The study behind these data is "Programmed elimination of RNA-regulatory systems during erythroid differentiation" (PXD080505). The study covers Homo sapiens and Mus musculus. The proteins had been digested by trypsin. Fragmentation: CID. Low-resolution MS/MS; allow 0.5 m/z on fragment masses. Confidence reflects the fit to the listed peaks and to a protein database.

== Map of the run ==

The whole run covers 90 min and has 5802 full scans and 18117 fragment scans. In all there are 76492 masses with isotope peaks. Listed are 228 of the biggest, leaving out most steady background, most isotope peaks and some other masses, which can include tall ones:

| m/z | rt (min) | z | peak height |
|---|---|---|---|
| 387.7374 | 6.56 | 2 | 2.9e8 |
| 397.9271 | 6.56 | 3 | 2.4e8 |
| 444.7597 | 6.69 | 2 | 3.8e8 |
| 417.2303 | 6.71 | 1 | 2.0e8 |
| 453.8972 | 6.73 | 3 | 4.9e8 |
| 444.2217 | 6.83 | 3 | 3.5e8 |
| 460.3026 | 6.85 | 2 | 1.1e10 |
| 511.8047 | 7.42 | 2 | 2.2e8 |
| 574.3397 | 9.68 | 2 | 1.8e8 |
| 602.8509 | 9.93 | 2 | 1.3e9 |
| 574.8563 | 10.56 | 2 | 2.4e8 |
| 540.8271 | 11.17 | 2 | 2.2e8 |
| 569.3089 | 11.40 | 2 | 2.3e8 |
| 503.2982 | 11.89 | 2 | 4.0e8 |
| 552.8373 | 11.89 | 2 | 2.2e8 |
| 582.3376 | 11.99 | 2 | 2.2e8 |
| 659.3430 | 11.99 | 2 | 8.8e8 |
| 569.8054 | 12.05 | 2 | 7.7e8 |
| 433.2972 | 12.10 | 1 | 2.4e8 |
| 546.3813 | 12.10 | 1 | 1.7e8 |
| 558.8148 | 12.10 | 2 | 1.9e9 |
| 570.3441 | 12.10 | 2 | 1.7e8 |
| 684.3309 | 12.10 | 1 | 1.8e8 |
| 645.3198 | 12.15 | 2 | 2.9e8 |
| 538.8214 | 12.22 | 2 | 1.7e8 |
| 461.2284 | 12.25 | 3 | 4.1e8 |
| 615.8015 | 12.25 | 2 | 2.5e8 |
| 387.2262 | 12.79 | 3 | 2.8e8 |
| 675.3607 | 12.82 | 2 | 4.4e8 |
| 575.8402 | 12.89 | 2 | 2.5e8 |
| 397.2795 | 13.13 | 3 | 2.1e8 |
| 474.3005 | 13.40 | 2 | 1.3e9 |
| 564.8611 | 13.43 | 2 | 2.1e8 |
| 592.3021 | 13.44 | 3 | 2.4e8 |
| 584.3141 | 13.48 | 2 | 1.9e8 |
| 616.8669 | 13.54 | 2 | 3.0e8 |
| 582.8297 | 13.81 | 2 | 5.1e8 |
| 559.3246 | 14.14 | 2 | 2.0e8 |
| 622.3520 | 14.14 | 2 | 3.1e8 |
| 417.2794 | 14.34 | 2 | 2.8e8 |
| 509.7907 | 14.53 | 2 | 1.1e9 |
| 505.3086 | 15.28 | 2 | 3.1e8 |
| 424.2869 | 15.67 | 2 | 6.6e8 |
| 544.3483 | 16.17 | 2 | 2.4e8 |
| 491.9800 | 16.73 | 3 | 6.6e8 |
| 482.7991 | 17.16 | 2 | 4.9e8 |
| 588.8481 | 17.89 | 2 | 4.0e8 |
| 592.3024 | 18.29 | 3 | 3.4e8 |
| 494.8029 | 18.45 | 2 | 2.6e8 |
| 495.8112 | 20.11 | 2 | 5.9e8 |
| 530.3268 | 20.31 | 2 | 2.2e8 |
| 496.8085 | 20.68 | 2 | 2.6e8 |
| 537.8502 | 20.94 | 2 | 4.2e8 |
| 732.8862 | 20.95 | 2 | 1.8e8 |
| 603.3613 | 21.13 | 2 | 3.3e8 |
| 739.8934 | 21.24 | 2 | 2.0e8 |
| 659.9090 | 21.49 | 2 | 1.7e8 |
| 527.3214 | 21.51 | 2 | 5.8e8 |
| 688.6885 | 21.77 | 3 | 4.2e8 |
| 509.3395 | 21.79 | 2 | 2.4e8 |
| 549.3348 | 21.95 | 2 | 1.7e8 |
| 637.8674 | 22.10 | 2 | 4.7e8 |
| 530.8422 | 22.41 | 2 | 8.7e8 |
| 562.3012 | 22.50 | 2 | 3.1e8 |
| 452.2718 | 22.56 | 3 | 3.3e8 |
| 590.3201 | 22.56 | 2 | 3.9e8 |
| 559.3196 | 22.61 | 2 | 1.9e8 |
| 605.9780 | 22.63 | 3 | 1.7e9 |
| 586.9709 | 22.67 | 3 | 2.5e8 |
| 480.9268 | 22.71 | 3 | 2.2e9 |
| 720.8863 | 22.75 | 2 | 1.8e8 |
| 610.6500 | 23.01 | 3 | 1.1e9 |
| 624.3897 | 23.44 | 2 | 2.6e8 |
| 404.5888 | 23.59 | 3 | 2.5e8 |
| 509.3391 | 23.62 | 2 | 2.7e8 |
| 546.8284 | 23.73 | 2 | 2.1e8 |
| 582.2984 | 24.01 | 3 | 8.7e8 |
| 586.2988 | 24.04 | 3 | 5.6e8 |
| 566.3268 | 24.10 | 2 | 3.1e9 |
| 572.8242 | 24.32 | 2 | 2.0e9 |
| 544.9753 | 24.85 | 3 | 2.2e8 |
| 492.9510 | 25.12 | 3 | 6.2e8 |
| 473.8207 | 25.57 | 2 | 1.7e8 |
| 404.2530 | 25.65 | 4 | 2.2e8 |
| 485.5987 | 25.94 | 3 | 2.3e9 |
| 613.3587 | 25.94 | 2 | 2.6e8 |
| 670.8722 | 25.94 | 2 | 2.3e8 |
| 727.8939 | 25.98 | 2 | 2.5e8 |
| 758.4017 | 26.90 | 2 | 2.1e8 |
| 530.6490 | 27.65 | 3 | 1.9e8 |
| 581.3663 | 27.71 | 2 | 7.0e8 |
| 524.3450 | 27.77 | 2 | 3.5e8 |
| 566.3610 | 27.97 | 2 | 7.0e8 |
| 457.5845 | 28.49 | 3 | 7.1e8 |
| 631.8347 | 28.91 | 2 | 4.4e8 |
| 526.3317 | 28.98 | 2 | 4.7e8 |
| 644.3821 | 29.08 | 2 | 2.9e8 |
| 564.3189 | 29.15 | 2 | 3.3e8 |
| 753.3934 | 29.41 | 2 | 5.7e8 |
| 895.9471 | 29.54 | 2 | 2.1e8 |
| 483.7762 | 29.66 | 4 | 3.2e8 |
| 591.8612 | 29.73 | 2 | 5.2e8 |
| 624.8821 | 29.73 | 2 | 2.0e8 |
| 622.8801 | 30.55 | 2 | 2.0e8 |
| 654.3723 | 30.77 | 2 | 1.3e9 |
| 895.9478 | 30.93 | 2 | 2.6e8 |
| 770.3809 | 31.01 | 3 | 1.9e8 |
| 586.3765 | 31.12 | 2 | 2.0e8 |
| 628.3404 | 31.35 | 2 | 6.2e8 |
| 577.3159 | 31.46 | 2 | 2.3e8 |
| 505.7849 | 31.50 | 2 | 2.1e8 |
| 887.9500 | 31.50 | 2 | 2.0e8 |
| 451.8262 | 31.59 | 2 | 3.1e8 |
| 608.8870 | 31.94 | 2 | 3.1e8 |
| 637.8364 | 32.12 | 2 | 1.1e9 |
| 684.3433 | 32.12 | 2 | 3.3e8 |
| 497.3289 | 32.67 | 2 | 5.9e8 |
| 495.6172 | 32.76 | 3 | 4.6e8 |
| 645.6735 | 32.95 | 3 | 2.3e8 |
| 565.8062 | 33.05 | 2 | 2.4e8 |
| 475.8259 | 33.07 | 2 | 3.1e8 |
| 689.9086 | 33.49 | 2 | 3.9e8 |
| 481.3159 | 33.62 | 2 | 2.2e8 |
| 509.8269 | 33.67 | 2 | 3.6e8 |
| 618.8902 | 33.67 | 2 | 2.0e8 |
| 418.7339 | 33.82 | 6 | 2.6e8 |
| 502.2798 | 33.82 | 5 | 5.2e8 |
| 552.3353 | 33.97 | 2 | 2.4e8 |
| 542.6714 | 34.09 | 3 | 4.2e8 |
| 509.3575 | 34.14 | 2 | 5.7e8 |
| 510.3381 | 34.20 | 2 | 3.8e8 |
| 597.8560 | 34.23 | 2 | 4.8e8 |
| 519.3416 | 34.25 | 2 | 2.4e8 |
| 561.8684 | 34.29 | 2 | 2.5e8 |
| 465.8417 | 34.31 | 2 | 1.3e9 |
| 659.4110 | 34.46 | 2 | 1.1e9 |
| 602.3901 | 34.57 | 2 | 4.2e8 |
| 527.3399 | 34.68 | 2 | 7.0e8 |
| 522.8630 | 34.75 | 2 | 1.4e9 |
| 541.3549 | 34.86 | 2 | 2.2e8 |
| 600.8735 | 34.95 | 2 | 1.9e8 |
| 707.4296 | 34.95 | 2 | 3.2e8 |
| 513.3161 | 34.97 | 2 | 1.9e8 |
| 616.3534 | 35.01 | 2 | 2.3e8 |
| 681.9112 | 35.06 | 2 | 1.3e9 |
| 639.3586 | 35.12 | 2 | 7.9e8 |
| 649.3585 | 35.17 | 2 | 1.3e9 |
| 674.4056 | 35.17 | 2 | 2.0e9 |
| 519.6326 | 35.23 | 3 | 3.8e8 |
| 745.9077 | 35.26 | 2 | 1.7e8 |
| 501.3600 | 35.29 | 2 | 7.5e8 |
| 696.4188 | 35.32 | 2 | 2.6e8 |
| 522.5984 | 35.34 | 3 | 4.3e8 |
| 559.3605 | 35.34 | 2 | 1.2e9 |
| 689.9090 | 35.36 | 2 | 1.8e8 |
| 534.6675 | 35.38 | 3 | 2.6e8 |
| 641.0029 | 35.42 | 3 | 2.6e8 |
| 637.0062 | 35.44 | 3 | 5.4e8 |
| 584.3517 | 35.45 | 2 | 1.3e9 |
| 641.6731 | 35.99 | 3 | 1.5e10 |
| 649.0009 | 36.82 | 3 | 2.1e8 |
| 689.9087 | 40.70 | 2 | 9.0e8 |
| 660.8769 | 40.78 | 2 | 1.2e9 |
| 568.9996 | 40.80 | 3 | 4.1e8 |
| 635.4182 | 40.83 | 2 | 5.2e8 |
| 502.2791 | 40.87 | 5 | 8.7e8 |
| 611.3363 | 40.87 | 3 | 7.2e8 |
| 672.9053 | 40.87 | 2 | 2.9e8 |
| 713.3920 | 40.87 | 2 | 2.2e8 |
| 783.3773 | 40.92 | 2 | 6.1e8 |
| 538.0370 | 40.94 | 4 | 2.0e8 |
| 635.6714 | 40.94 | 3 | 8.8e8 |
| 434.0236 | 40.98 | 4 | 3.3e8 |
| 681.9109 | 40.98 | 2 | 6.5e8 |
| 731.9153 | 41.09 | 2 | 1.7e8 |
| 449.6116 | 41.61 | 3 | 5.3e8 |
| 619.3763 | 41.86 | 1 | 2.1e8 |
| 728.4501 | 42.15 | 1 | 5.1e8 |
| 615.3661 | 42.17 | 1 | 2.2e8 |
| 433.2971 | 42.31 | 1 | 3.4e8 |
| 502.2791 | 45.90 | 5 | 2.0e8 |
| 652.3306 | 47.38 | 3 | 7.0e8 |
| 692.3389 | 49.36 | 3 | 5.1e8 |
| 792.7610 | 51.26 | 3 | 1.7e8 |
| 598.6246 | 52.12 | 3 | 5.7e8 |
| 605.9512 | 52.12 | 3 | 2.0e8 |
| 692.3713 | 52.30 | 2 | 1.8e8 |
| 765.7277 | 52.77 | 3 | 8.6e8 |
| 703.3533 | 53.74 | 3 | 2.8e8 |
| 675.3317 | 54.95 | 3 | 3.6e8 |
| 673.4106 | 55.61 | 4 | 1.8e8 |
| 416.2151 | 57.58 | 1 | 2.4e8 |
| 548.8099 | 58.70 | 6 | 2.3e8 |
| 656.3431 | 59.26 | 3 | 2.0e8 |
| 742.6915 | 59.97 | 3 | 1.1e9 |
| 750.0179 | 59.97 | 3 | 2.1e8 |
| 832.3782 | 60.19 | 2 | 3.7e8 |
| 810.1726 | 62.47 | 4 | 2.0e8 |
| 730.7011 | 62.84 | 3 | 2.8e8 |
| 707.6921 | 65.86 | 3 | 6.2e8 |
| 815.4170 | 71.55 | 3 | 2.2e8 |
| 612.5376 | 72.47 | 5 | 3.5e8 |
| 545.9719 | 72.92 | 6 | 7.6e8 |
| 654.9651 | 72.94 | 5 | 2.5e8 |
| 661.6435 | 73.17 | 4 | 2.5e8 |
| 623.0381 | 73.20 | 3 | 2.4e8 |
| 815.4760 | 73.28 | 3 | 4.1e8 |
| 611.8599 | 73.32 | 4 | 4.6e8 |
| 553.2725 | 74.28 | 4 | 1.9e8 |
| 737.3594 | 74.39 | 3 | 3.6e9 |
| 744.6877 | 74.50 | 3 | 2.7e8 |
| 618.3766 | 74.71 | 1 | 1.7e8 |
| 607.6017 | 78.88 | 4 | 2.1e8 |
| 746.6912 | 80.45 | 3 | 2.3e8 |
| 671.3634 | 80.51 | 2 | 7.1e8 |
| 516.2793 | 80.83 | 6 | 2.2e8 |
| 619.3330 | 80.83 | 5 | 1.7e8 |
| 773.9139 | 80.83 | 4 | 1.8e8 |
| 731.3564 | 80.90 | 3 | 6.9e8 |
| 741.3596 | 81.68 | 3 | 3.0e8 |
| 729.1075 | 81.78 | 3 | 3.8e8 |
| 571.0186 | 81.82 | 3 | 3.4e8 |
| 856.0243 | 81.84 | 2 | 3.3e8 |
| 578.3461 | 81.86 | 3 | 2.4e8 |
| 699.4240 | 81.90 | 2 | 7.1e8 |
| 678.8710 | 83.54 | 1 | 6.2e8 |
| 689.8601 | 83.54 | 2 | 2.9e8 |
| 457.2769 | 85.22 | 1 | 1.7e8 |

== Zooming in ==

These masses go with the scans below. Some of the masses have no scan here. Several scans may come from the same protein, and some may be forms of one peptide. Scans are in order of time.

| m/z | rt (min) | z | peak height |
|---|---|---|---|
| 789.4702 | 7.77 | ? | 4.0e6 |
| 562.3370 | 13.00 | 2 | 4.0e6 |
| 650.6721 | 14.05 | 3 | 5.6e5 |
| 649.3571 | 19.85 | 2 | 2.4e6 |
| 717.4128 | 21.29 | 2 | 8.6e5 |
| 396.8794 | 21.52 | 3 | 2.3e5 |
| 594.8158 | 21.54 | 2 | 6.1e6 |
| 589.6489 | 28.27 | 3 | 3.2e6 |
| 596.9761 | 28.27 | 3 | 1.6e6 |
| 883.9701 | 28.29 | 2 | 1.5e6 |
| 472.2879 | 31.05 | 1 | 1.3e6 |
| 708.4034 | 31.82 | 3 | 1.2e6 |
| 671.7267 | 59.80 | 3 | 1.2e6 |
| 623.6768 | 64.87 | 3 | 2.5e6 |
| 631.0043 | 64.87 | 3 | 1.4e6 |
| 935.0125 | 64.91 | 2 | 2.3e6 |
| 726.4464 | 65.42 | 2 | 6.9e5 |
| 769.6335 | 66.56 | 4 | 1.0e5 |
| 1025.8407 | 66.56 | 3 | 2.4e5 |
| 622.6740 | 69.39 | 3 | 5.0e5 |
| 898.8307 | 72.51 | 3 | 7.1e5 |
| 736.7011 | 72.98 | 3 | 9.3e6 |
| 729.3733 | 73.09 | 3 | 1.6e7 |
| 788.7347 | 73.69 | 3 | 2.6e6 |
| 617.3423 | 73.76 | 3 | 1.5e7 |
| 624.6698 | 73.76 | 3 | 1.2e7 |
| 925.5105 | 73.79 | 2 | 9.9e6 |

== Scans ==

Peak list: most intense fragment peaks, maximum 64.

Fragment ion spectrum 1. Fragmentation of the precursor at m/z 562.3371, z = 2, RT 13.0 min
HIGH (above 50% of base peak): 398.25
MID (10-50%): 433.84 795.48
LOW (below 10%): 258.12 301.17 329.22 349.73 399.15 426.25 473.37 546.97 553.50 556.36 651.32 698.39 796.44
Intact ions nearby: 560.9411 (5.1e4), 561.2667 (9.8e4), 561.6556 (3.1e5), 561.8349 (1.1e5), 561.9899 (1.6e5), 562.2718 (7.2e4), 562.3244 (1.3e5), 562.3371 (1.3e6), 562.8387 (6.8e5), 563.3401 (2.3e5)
Ranked matches:
1. SAVAPPGAPK(+229.16)	90%
Identified fragments: 258.12 (b3); 301.17 (a4); 329.22 (b4); 398.25 (y6^2+); 426.25 (b5); 433.84 (y7^2+); 473.37 (y2); 651.32 (b8); 698.39 (y5); 795.48 (y6); 796.44 (y6 isotope)

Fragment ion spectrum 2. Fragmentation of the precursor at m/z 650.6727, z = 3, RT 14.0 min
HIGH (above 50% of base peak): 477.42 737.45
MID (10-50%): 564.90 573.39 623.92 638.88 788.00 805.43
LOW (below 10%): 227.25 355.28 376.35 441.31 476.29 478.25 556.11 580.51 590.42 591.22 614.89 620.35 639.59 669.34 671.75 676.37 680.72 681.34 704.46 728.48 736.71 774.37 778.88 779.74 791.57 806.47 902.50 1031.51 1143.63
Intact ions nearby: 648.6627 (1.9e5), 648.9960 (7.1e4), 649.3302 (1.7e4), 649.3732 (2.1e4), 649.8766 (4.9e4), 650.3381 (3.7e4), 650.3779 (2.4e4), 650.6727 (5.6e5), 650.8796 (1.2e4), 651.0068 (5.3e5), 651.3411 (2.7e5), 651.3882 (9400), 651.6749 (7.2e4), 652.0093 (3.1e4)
Ranked matches:
1. (+229.16)-C(+57.02)SAQEPEQSNITK(+229.16)	99%
Identified fragments: 376.35 (y1); 477.42 (y2); 478.25 (y2 isotope); 573.39 (y8^2+); 580.51 (b8^2+); 590.42 (y3); 623.92 (b9^2+); 676.37 (b4); 680.72 (b10^2+); 704.46 (y4); 737.45 (y11^2+ or b11^2+); 778.88 (b12-H2O^2+); 788.00 (b12^2+); 791.57 (y5); 805.43 (b5); 806.47 (b5 isotope); 902.50 (b6); 1031.51 (b7)

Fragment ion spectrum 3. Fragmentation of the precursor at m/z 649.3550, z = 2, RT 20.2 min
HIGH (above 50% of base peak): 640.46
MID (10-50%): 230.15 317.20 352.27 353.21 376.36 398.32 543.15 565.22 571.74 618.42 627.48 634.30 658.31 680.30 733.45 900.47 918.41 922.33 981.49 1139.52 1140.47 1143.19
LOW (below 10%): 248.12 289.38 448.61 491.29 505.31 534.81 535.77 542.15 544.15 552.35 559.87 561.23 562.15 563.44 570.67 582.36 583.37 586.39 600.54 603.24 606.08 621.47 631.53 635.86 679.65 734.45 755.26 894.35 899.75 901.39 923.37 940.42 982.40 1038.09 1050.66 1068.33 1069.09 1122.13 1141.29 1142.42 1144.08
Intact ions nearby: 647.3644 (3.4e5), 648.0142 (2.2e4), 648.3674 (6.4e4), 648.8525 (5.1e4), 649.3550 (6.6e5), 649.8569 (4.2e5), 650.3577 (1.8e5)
Ranked matches:
1. (+229.16)-SPEDLEK(+229.16) with a sodium ion in place of a proton (+21.982 Da) (unlocalised)	90%
Identified fragments: 317.20 (b1); 376.36 (y1); 491.29 (y6^2+); 505.31 (y2); 565.22 (b3); 618.42 (y3); 640.46 (precursor-H2O^2+); 680.30 (b4); 733.45 (y4); 734.45 (y4 isotope); 922.33 (b6); 923.37 (b6 isotope); 981.49 (y6); 982.40 (y6 isotope)

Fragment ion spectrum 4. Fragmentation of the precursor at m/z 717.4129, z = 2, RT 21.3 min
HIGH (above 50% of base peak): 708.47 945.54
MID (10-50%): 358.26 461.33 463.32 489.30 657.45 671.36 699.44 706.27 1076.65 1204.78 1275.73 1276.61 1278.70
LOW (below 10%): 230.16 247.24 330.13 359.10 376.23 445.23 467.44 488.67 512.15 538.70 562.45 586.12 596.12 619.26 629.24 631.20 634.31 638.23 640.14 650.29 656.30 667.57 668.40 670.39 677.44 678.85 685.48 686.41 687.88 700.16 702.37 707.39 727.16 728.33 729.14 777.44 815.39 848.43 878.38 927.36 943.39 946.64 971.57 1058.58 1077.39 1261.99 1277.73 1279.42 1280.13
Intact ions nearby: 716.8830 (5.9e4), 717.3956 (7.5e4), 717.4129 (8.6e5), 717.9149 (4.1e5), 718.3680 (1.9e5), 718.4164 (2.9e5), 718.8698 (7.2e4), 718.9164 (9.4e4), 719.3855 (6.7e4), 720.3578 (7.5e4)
Ranked matches:
1. (+229.16)-QMPAASGVSK(+229.16)	99%
Identified fragments: 330.13 (a1); 358.26 (b1); 359.10 (b1 isotope); 376.23 (y1); 445.23 (y2-H2O); 461.33 (a2); 463.32 (y2); 489.30 (b2); 562.45 (y3); 657.45 (b4); 706.27 (y5); 707.39 (y5 isotope); 708.47 (precursor-H2O^2+); 728.33 (b5); 729.14 (b5 isotope); 777.44 (y6); 815.39 (b6); 848.43 (y7); 945.54 (y8); 946.64 (y8 isotope); 971.57 (b8); 1076.65 (y9)

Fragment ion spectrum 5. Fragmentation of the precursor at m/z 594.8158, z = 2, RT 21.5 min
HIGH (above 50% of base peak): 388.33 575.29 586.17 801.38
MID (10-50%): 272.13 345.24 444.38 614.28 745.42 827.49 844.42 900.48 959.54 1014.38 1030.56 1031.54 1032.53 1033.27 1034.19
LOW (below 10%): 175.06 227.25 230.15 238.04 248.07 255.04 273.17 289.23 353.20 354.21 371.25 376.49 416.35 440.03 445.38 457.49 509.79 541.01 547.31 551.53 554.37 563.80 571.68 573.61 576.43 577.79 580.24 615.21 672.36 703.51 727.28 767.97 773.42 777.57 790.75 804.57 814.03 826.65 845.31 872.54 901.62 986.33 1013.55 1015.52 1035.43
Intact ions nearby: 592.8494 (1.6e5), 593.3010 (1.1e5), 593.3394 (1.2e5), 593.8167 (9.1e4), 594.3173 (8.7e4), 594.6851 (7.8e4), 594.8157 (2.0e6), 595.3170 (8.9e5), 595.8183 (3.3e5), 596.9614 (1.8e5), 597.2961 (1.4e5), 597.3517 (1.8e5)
Ranked matches:
1. (+229.16)-DVMPEVNR	99%
Identified fragments: 175.06 (y1); 272.13 (y2-NH3); 289.23 (y2); 345.24 (b1); 371.25 (y3-NH3); 388.33 (y3); 416.35 (a2); 444.38 (b2); 445.38 (b2 isotope); 547.31 (a3); 575.29 (b3); 576.43 (b3 isotope); 586.17 (precursor-H2O^2+); 614.28 (y5); 615.21 (y5 isotope); 672.36 (b4); 727.28 (y6-H2O); 745.42 (y6); 773.42 (a5); 801.38 (b5); 827.49 (y7-NH3); 844.42 (y7); 845.31 (y7 isotope); 900.48 (b6); 901.62 (b6 isotope); 1014.38 (b7); 1015.52 (b7 isotope)

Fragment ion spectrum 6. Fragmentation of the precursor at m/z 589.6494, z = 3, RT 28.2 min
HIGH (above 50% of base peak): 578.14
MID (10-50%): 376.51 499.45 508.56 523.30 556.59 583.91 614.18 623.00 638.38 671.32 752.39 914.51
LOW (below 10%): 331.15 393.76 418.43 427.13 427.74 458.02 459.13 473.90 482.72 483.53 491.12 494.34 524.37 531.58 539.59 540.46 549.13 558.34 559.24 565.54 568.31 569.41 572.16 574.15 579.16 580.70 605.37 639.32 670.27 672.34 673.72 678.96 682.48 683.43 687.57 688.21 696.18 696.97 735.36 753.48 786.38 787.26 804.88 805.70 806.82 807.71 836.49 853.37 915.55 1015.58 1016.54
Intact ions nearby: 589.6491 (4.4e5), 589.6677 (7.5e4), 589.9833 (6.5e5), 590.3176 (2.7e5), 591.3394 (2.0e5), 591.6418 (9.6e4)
Ranked matches:
1. (+229.16)-AQEIDQTNDFK(+229.16)	99%
Identified fragments: 376.51 (y1 or y4^2+); 393.76 (b5^2+); 499.45 (b7-H2O^2+); 508.56 (b7^2+); 523.30 (y2); 524.37 (y2 isotope); 558.34 (b3); 559.24 (b3 isotope); 583.91 (precursor-H2O^3+); 605.37 (y8^2+); 623.00 (b9^2+); 638.38 (y3); 639.32 (y3 isotope); 671.32 (b4); 672.34 (b4 isotope); 735.36 (y4-NH3); 752.39 (y4); 753.48 (y4 isotope); 786.38 (b5); 787.26 (b5 isotope); 853.37 (y5); 914.51 (b6); 915.55 (b6 isotope); 1015.58 (b7)

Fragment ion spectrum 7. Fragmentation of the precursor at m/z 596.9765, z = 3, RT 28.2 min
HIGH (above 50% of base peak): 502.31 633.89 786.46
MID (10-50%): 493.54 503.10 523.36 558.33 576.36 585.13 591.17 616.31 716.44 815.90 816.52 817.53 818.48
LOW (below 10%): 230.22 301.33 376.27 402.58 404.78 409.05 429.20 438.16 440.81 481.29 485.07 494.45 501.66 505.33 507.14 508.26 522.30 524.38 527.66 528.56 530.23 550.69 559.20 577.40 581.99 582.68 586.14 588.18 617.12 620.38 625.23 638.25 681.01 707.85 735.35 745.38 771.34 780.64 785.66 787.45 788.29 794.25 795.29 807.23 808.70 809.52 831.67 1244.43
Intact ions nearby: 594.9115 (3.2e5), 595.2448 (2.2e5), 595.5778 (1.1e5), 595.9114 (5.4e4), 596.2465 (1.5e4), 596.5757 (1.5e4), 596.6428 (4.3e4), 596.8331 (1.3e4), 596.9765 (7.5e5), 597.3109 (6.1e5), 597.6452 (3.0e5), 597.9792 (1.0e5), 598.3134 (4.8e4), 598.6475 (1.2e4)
Ranked matches: no peptide assigned

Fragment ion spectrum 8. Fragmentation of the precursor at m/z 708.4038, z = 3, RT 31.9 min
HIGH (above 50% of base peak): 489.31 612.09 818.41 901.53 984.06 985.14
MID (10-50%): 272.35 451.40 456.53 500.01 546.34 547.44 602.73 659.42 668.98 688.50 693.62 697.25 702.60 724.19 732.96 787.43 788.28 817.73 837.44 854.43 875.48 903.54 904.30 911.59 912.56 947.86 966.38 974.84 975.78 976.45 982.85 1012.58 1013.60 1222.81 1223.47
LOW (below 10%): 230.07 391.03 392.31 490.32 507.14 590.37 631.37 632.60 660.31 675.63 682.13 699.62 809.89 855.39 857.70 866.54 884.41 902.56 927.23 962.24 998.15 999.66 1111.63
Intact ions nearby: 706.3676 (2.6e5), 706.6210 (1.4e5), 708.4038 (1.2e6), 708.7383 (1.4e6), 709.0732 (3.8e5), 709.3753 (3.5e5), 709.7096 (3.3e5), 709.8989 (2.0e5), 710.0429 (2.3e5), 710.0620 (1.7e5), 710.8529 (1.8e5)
Ranked matches:
1. (+229.16)-SGDGLQNPLTGPQK(+229.16)PR	99%
Identified fragments: 272.35 (y2); 456.53 (y6^2+); 489.31 (b3); 490.32 (b3 isotope); 500.01 (b8^2+); 546.34 (b4); 612.09 (y9^2+); 631.37 (a5); 659.42 (b5); 660.31 (b5 isotope); 668.98 (y10^2+); 702.60 (precursor-H2O^3+); 732.96 (y11^2+); 787.43 (b6); 788.28 (b6 isotope); 818.41 (y13^2+); 866.54 (y14-H2O^2+); 875.48 (y14^2+); 884.41 (b7-NH3); 901.53 (b7); 902.56 (b7 isotope); 911.59 (y6); 912.56 (y6 isotope); 1012.58 (y7); 1013.60 (y7 isotope); 1111.63 (b9); 1222.81 (y9)

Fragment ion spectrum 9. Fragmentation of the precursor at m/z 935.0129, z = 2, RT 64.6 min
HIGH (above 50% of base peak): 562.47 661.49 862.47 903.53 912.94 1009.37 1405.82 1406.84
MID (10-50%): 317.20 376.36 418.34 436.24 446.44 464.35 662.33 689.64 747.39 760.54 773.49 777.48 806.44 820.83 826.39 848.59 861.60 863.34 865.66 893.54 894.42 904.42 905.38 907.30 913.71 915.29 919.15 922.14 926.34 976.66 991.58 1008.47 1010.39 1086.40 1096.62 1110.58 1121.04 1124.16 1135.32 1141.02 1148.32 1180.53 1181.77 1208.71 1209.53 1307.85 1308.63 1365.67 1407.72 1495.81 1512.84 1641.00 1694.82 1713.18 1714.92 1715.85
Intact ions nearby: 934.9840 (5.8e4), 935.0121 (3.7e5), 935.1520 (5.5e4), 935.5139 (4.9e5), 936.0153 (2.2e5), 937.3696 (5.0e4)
Ranked matches:
1. (+229.16)-SFPQGFDTVVGEK(+229.16)	99%
Identified fragments: 317.20 (b1); 376.36 (y1); 436.24 (a2); 446.44 (b2-H2O); 464.35 (b2); 562.47 (y3); 661.49 (y4); 662.33 (y4 isotope); 760.54 (y5); 861.60 (y6); 893.54 (b6); 926.34 (precursor-H2O^2+); 976.66 (y7); 991.58 (b7-NH3); 1008.47 (b7); 1208.71 (b9); 1209.53 (b9 isotope); 1307.85 (b10); 1308.63 (y10); 1405.82 (y11)

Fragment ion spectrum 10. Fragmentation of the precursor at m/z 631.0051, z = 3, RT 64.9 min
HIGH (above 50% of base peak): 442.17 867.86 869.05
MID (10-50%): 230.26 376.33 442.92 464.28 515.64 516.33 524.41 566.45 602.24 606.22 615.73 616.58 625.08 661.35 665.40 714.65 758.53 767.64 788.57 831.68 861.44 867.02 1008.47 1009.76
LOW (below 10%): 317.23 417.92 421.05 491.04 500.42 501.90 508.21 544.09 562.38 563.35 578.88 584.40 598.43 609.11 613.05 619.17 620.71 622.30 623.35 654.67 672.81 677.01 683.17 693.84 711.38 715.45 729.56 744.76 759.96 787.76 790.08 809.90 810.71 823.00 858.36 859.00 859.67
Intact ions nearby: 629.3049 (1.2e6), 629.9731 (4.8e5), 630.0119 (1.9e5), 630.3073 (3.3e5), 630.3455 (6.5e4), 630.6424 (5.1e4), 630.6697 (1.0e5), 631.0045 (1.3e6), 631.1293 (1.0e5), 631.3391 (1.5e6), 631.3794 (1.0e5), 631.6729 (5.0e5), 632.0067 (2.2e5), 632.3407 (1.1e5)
Compared with scan 9, the neutral mass is about 21.98 Da heavier. The peaks in common include that scan's b1, b2, y1, y3, y4 and y6.
Ranked matches:
1. (+229.16)-SFPQGFDTVVGEK(+229.16) with a sodium ion in place of a proton (+21.982 Da) (unlocalised)	90%
Identified fragments: 317.23 (b1); 376.33 (y1); 464.28 (b2); 515.64 (b7^2+); 562.38 (y3); 566.45 (b8^2+); 602.24 (y9^2+); 615.73 (b9^2+); 625.08 (precursor-H2O^3+); 661.35 (y4); 665.40 (b10^2+); 693.84 (b11^2+); 714.65 (y11^2+); 758.53 (b12^2+); 787.76 (y12^2+); 861.44 (y6)

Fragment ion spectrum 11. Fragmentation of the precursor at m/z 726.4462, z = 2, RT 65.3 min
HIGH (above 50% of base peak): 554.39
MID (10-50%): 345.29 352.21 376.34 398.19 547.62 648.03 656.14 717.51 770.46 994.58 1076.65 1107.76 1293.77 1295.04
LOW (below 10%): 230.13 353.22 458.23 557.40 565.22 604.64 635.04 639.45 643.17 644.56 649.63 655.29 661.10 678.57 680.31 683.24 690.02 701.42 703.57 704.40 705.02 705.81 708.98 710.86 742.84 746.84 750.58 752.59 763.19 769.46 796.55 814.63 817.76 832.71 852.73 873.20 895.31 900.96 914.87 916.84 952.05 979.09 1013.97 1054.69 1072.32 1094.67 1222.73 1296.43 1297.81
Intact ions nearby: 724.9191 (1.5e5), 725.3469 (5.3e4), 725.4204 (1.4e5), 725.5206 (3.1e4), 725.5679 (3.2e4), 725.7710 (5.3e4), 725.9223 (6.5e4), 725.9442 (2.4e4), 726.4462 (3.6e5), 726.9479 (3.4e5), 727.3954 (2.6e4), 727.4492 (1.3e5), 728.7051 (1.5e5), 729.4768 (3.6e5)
Ranked matches:
1. (+229.16)-DIVVLGVEK(+229.16) with a sodium ion in place of a proton (+21.982 Da); the site is not settled	90%
Identified fragments: 345.29 (b1); 376.34 (y1); 458.23 (b2); 554.39 (y8^2+); 557.40 (b3); 639.45 (b4-NH3); 717.51 (precursor-H2O^2+); 769.46 (b5); 796.55 (y5); 994.58 (y7); 1076.65 (b8); 1107.76 (y8)

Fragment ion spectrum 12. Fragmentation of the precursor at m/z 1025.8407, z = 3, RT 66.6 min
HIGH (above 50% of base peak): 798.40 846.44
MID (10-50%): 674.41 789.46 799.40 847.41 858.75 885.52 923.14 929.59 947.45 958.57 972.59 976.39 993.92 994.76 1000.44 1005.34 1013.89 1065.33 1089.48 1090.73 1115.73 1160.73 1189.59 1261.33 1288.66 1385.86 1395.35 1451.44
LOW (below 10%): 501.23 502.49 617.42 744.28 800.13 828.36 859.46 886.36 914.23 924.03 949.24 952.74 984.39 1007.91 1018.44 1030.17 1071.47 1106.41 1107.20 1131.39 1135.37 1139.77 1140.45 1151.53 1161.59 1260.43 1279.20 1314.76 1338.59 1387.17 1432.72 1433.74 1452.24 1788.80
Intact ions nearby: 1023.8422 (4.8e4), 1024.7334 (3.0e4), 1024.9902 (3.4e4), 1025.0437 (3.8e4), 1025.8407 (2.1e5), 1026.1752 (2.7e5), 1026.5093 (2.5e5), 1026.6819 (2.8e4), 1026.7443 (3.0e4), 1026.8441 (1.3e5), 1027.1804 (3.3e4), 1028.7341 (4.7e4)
Ranked matches:
1. (+229.16)-VGDSPIPGAGAYADDTAGAAAATGDGDTLLR	99%
Identified fragments: 501.23 (b3); 502.49 (y4); 617.42 (y5); 674.41 (y6); 789.46 (y7); 798.40 (b6); 799.40 (b6 isotope); 828.36 (y8-H2O); 846.44 (y8); 847.41 (y8 isotope); 885.52 (b17-H2O^2+); 923.14 (b18^2+); 947.45 (y9); 952.74 (b8); 958.57 (b19^2+); 993.92 (b20^2+); 1000.44 (y10-H2O); 1065.33 (b22^2+); 1071.47 (y11-H2O); 1089.48 (y11); 1115.73 (b23^2+); 1139.77 (y25^2+); 1151.53 (b11); 1160.73 (y12); 1161.59 (y12 isotope); 1288.66 (y14); 1314.76 (b12); 1338.59 (b28^2+); 1385.86 (b29-H2O^2+ or b13); 1451.44 (b30^2+)

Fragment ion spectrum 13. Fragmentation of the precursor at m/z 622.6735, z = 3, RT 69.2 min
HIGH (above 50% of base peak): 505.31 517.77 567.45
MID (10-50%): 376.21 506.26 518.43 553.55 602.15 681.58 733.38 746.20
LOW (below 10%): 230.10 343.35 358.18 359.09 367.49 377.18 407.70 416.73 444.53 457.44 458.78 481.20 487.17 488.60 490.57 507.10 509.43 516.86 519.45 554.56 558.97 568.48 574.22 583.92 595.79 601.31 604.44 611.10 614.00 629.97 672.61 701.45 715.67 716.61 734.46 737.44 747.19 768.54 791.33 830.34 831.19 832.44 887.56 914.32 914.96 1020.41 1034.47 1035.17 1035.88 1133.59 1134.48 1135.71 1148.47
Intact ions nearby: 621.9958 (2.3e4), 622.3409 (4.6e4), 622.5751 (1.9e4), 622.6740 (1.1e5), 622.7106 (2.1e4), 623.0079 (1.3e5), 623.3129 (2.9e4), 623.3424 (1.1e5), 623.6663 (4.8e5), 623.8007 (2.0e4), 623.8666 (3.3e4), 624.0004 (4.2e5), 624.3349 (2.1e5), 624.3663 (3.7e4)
Ranked matches:
1. (+229.16)-LPFNEGM(+15.99)VLDEK(+229.16)	99%
Identified fragments: 343.35 (b1); 376.21 (y1); 377.18 (y1 isotope); 416.73 (y5^2+); 505.31 (y2); 506.26 (y2 isotope); 517.77 (b7^2+); 567.45 (b8^2+); 681.58 (b10^2+); 701.45 (b4); 733.38 (y4); 734.46 (y4 isotope); 746.20 (b11^2+); 830.34 (b5); 887.56 (b6); 1034.47 (b7); 1133.59 (b8); 1134.48 (b8 isotope)

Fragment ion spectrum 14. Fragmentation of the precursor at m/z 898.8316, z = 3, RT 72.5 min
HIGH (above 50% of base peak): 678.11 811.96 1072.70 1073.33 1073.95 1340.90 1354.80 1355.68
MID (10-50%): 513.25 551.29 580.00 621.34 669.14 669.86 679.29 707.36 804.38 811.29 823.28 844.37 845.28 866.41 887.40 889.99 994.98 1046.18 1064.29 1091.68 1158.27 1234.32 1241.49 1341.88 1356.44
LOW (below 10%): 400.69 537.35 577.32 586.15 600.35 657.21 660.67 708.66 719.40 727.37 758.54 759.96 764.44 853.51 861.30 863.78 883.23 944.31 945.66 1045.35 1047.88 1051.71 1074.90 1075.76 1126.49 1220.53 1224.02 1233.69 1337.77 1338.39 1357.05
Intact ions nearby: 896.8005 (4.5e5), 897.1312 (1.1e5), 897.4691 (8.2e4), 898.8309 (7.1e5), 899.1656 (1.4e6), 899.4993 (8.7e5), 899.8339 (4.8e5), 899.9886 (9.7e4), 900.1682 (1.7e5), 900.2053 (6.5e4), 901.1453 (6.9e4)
Ranked matches:
1. (+229.16)-GLLSSAEGEPAVPVLSNHRPPQPL	99%
Identified fragments: 513.25 (b3); 551.29 (y5); 580.00 (y10^2+); 600.35 (b4); 678.11 (y12^2+); 707.36 (y6); 719.40 (b13^2+); 727.37 (y13^2+); 758.54 (b6); 759.96 (b14-H2O^2+ or y22-H2O^3+); 811.96 (y15^2+); 844.37 (y7); 887.40 (b7); 944.31 (b8); 994.98 (b18^2+); 1045.35 (y9); 1047.88 (y20^2+); 1072.70 (b19^2+); 1073.33 (b9); 1091.68 (y21^2+); 1233.69 (b22^2+); 1241.49 (b11); 1340.90 (b12); 1341.88 (b12 isotope); 1354.80 (y12); 1355.68 (y12 isotope)

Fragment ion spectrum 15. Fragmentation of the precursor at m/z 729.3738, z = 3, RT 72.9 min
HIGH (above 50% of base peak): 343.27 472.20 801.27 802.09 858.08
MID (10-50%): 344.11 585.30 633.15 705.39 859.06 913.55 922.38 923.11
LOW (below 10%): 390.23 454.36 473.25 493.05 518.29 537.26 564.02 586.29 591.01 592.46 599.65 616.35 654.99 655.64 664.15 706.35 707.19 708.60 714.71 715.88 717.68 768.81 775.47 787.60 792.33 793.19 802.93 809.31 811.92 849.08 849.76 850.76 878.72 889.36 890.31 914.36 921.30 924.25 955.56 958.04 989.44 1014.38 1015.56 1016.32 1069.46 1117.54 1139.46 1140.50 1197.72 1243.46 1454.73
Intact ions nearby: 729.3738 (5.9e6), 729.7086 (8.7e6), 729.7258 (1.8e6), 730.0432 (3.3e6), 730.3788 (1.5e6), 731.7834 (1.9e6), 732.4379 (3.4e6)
Ranked matches:
1. (+229.16)-QSFLSYNGAEQFLEPAR	99%
Identified fragments: 343.27 (y3); 472.20 (y4); 473.25 (y4 isotope); 585.30 (y5); 586.29 (y5 isotope); 592.46 (b3); 616.35 (y11^2+); 705.39 (b4); 706.35 (b4 isotope); 775.47 (b5-NH3); 801.27 (b12^2+); 849.08 (b13-H2O^2+); 858.08 (b13^2+); 913.55 (b14-H2O^2+); 922.38 (b14^2+); 955.56 (b6); 989.44 (y8); 1069.46 (b7); 1117.54 (y10); 1197.72 (b9); 1454.73 (b11)

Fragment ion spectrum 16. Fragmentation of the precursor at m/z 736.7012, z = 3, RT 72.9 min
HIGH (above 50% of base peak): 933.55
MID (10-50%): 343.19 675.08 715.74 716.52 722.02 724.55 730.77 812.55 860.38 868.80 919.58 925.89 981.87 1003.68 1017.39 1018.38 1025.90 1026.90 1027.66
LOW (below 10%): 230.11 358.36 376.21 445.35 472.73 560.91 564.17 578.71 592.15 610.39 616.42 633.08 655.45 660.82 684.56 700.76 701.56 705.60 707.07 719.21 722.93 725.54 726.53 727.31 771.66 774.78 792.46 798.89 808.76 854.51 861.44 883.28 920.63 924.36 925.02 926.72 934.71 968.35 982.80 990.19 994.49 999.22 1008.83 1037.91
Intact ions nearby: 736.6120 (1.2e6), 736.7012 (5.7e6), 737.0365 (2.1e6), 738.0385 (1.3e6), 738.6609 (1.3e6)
Against scan 15, this peptide measures about 21.98 Da heavier. Shared peaks include that scan's b4 and y3. Moved by the same mass, divided by the ion's charge: that scan's b12^2+ to 812.55, b13^2+ to 868.80, b14^2+ to 933.55.
Ranked matches:
1. (+229.16)-QSFLSYNGAEQFLEPAR, carrying a sodium ion in place of a proton (+21.982 Da) at an undetermined site	90%
Identified fragments: 343.19 (y3); 358.36 (b1); 445.35 (b2); 675.08 (b10^2+); 705.60 (b4); 730.77 (precursor-H2O^3+); 792.46 (b5); 812.55 (b12^2+); 860.38 (y7); 861.44 (y7 isotope); 868.80 (b13^2+); 925.89 (y16^2+); 933.55 (b14^2+); 981.87 (b15^2+); 1017.39 (b16^2+)

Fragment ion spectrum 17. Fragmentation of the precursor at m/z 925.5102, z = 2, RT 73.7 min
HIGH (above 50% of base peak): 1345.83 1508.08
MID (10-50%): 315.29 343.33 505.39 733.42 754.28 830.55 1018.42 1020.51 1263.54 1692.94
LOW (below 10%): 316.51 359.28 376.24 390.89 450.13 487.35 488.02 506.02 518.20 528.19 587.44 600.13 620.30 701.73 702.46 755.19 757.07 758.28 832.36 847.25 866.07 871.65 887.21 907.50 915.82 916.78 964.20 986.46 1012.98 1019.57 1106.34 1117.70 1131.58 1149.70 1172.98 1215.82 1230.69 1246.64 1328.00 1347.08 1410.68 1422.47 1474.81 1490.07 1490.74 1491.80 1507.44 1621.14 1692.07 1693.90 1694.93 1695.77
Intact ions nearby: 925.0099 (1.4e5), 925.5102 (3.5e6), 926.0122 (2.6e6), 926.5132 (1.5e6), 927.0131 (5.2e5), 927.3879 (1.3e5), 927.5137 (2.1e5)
Compared with scan 13, this peptide measures about 15.99 Da lighter. Shared peaks include scan 13's b1, b5, y1, y2 and y4. Moved by the same mass: that scan's b7 to 1018.42, b8 to 1117.70.
Ranked matches:
1. (+229.16)-LPFNEGMVLDEK(+229.16)	99%
Identified fragments: 315.29 (a1); 343.33 (b1); 359.28 (y1-NH3); 376.24 (y1); 487.35 (y2-H2O); 505.39 (y2); 587.44 (b3); 620.30 (y3); 733.42 (y4); 754.28 (y11^2+); 830.55 (b5); 832.36 (y5); 1018.42 (b7); 1019.57 (b7 isotope); 1020.51 (y7); 1117.70 (b8); 1131.58 (y8-H2O); 1149.70 (y8); 1230.69 (b9); 1246.64 (y9-NH3); 1263.54 (y9); 1345.83 (b10); 1410.68 (y10); 1474.81 (b11); 1490.74 (y11-NH3); 1491.80 (y11-NH3 isotope); 1508.08 (y11)

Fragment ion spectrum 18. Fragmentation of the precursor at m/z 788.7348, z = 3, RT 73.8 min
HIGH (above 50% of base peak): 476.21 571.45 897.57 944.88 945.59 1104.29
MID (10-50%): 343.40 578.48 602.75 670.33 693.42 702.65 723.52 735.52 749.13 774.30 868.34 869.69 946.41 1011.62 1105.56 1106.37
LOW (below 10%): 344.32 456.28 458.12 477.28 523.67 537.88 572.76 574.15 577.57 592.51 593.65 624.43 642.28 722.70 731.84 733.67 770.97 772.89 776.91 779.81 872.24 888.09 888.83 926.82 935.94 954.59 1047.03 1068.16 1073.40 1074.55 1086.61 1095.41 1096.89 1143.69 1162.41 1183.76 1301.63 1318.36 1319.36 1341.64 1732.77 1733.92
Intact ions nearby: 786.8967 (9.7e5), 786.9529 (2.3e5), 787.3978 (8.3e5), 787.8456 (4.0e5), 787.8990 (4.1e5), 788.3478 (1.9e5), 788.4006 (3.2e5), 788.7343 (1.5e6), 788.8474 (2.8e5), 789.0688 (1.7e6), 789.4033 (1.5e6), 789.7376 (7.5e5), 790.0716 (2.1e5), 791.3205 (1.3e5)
Ranked matches:
1. (+229.16)-IIDVIYTNPSEGYGDSLTR, carrying a sodium ion in place of a proton (+21.982 Da) at an undetermined site	90%
Identified fragments: 456.28 (b2); 458.12 (y4-H2O); 476.21 (y4); 477.28 (y4 isotope); 571.45 (b3); 574.15 (y5-NH3); 602.75 (y11^2+); 670.33 (b4); 749.13 (b11^2+); 868.34 (y8); 897.57 (y16^2+); 935.94 (b15-H2O^2+); 944.88 (b15^2+); 1011.62 (y18^2+); 1086.61 (b18-H2O^2+); 1095.41 (b18^2+); 1143.69 (b8-H2O)

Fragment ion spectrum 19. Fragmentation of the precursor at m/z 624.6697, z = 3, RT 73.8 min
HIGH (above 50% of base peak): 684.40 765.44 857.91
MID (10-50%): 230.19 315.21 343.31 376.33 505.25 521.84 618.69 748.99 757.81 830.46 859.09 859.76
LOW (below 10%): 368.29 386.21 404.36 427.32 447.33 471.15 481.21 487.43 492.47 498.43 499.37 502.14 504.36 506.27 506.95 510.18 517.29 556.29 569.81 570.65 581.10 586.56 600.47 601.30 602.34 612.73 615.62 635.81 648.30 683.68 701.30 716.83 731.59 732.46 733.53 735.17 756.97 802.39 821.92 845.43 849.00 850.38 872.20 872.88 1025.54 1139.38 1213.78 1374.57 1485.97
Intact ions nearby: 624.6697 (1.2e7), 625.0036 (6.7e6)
Ranked matches: unassigned

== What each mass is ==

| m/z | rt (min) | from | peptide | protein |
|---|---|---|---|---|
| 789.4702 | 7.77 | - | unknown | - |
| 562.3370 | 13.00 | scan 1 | SAVAPPGAPK(+229.16) | Gspt1 |
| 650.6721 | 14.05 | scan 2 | (+229.16)-C(+57.02)SAQEPEQSNITK(+229.16) | Ttf2 |
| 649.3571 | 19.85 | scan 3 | (+229.16)-SPEDLEK(+229.16), carrying a sodium ion in place of a proton (+21.982 Da) at an undetermined site | Gpi (or a close relative) |
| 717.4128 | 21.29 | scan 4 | (+229.16)-QMPAASGVSK(+229.16) | Ttf2 |
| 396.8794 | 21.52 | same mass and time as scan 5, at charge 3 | (+229.16)-DVMPEVNR | Gpi |
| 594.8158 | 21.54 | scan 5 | (+229.16)-DVMPEVNR | Gpi |
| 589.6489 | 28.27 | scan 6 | (+229.16)-AQEIDQTNDFK(+229.16) | Ivd |
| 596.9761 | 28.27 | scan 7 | unknown | - |
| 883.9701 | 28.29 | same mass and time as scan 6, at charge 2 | (+229.16)-AQEIDQTNDFK(+229.16) | Ivd |
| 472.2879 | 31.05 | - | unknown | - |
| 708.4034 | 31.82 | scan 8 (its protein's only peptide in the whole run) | (+229.16)-SGDGLQNPLTGPQK(+229.16)PR | Sh2d4a (rests on one peptide) |
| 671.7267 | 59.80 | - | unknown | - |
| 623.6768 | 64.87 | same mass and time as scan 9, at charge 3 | (+229.16)-SFPQGFDTVVGEK(+229.16) | Abcb10 |
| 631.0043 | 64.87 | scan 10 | (+229.16)-SFPQGFDTVVGEK(+229.16) with a sodium ion in place of a proton (+21.982 Da); the site is not settled | Abcb10 |
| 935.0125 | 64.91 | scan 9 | (+229.16)-SFPQGFDTVVGEK(+229.16) | Abcb10 |
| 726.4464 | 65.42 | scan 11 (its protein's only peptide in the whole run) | (+229.16)-DIVVLGVEK(+229.16) and a sodium ion in place of a proton (+21.982 Da), position not fixed by the fragments | Psma7 (rests on one peptide) |
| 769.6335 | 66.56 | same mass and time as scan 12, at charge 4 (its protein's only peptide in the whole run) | (+229.16)-VGDSPIPGAGAYADDTAGAAAATGDGDTLLR | Aga (rests on one peptide) |
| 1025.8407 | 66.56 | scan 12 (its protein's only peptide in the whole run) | (+229.16)-VGDSPIPGAGAYADDTAGAAAATGDGDTLLR | Aga (rests on one peptide) |
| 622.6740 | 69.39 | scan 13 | (+229.16)-LPFNEGM(+15.99)VLDEK(+229.16) | Abcb10 |
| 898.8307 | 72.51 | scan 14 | (+229.16)-GLLSSAEGEPAVPVLSNHRPPQPL | Ca1 |
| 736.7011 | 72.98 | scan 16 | (+229.16)-QSFLSYNGAEQFLEPAR with a sodium ion in place of a proton (+21.982 Da) (unlocalised) | Abcb10 |
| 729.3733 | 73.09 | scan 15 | (+229.16)-QSFLSYNGAEQFLEPAR | Abcb10 |
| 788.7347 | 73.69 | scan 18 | (+229.16)-IIDVIYTNPSEGYGDSLTR, carrying a sodium ion in place of a proton (+21.982 Da) at an undetermined site | Abcb10 |
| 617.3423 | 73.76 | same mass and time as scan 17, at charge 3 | (+229.16)-LPFNEGMVLDEK(+229.16) | Abcb10 |
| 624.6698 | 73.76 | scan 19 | unknown | - |
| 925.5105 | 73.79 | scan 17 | (+229.16)-LPFNEGMVLDEK(+229.16) | Abcb10 |

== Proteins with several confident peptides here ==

- Scans 2 and 4: 2 peptides of Transcription termination factor 2 (Ttf2, Q5NC05). These scans cover residues 370-379 and 445-457 of its 1138 residues.
- Scans 3 and 5: 2 peptides of Glucose-6-phosphate isomerase (Gpi, P06745). These scans cover residues 117-124 and 455-461 of its 558 residues. 1 of the peptides could also come from a close relative.
- Scans 9, 10, 13, 15, 16, 17 and 18: 4 peptides of ATP-binding cassette sub-family B member 10, mitochondrial (Abcb10, Q9JI39). These scans cover residues 160-178, 440-451, 583-595 and 698-714 of its 715 residues.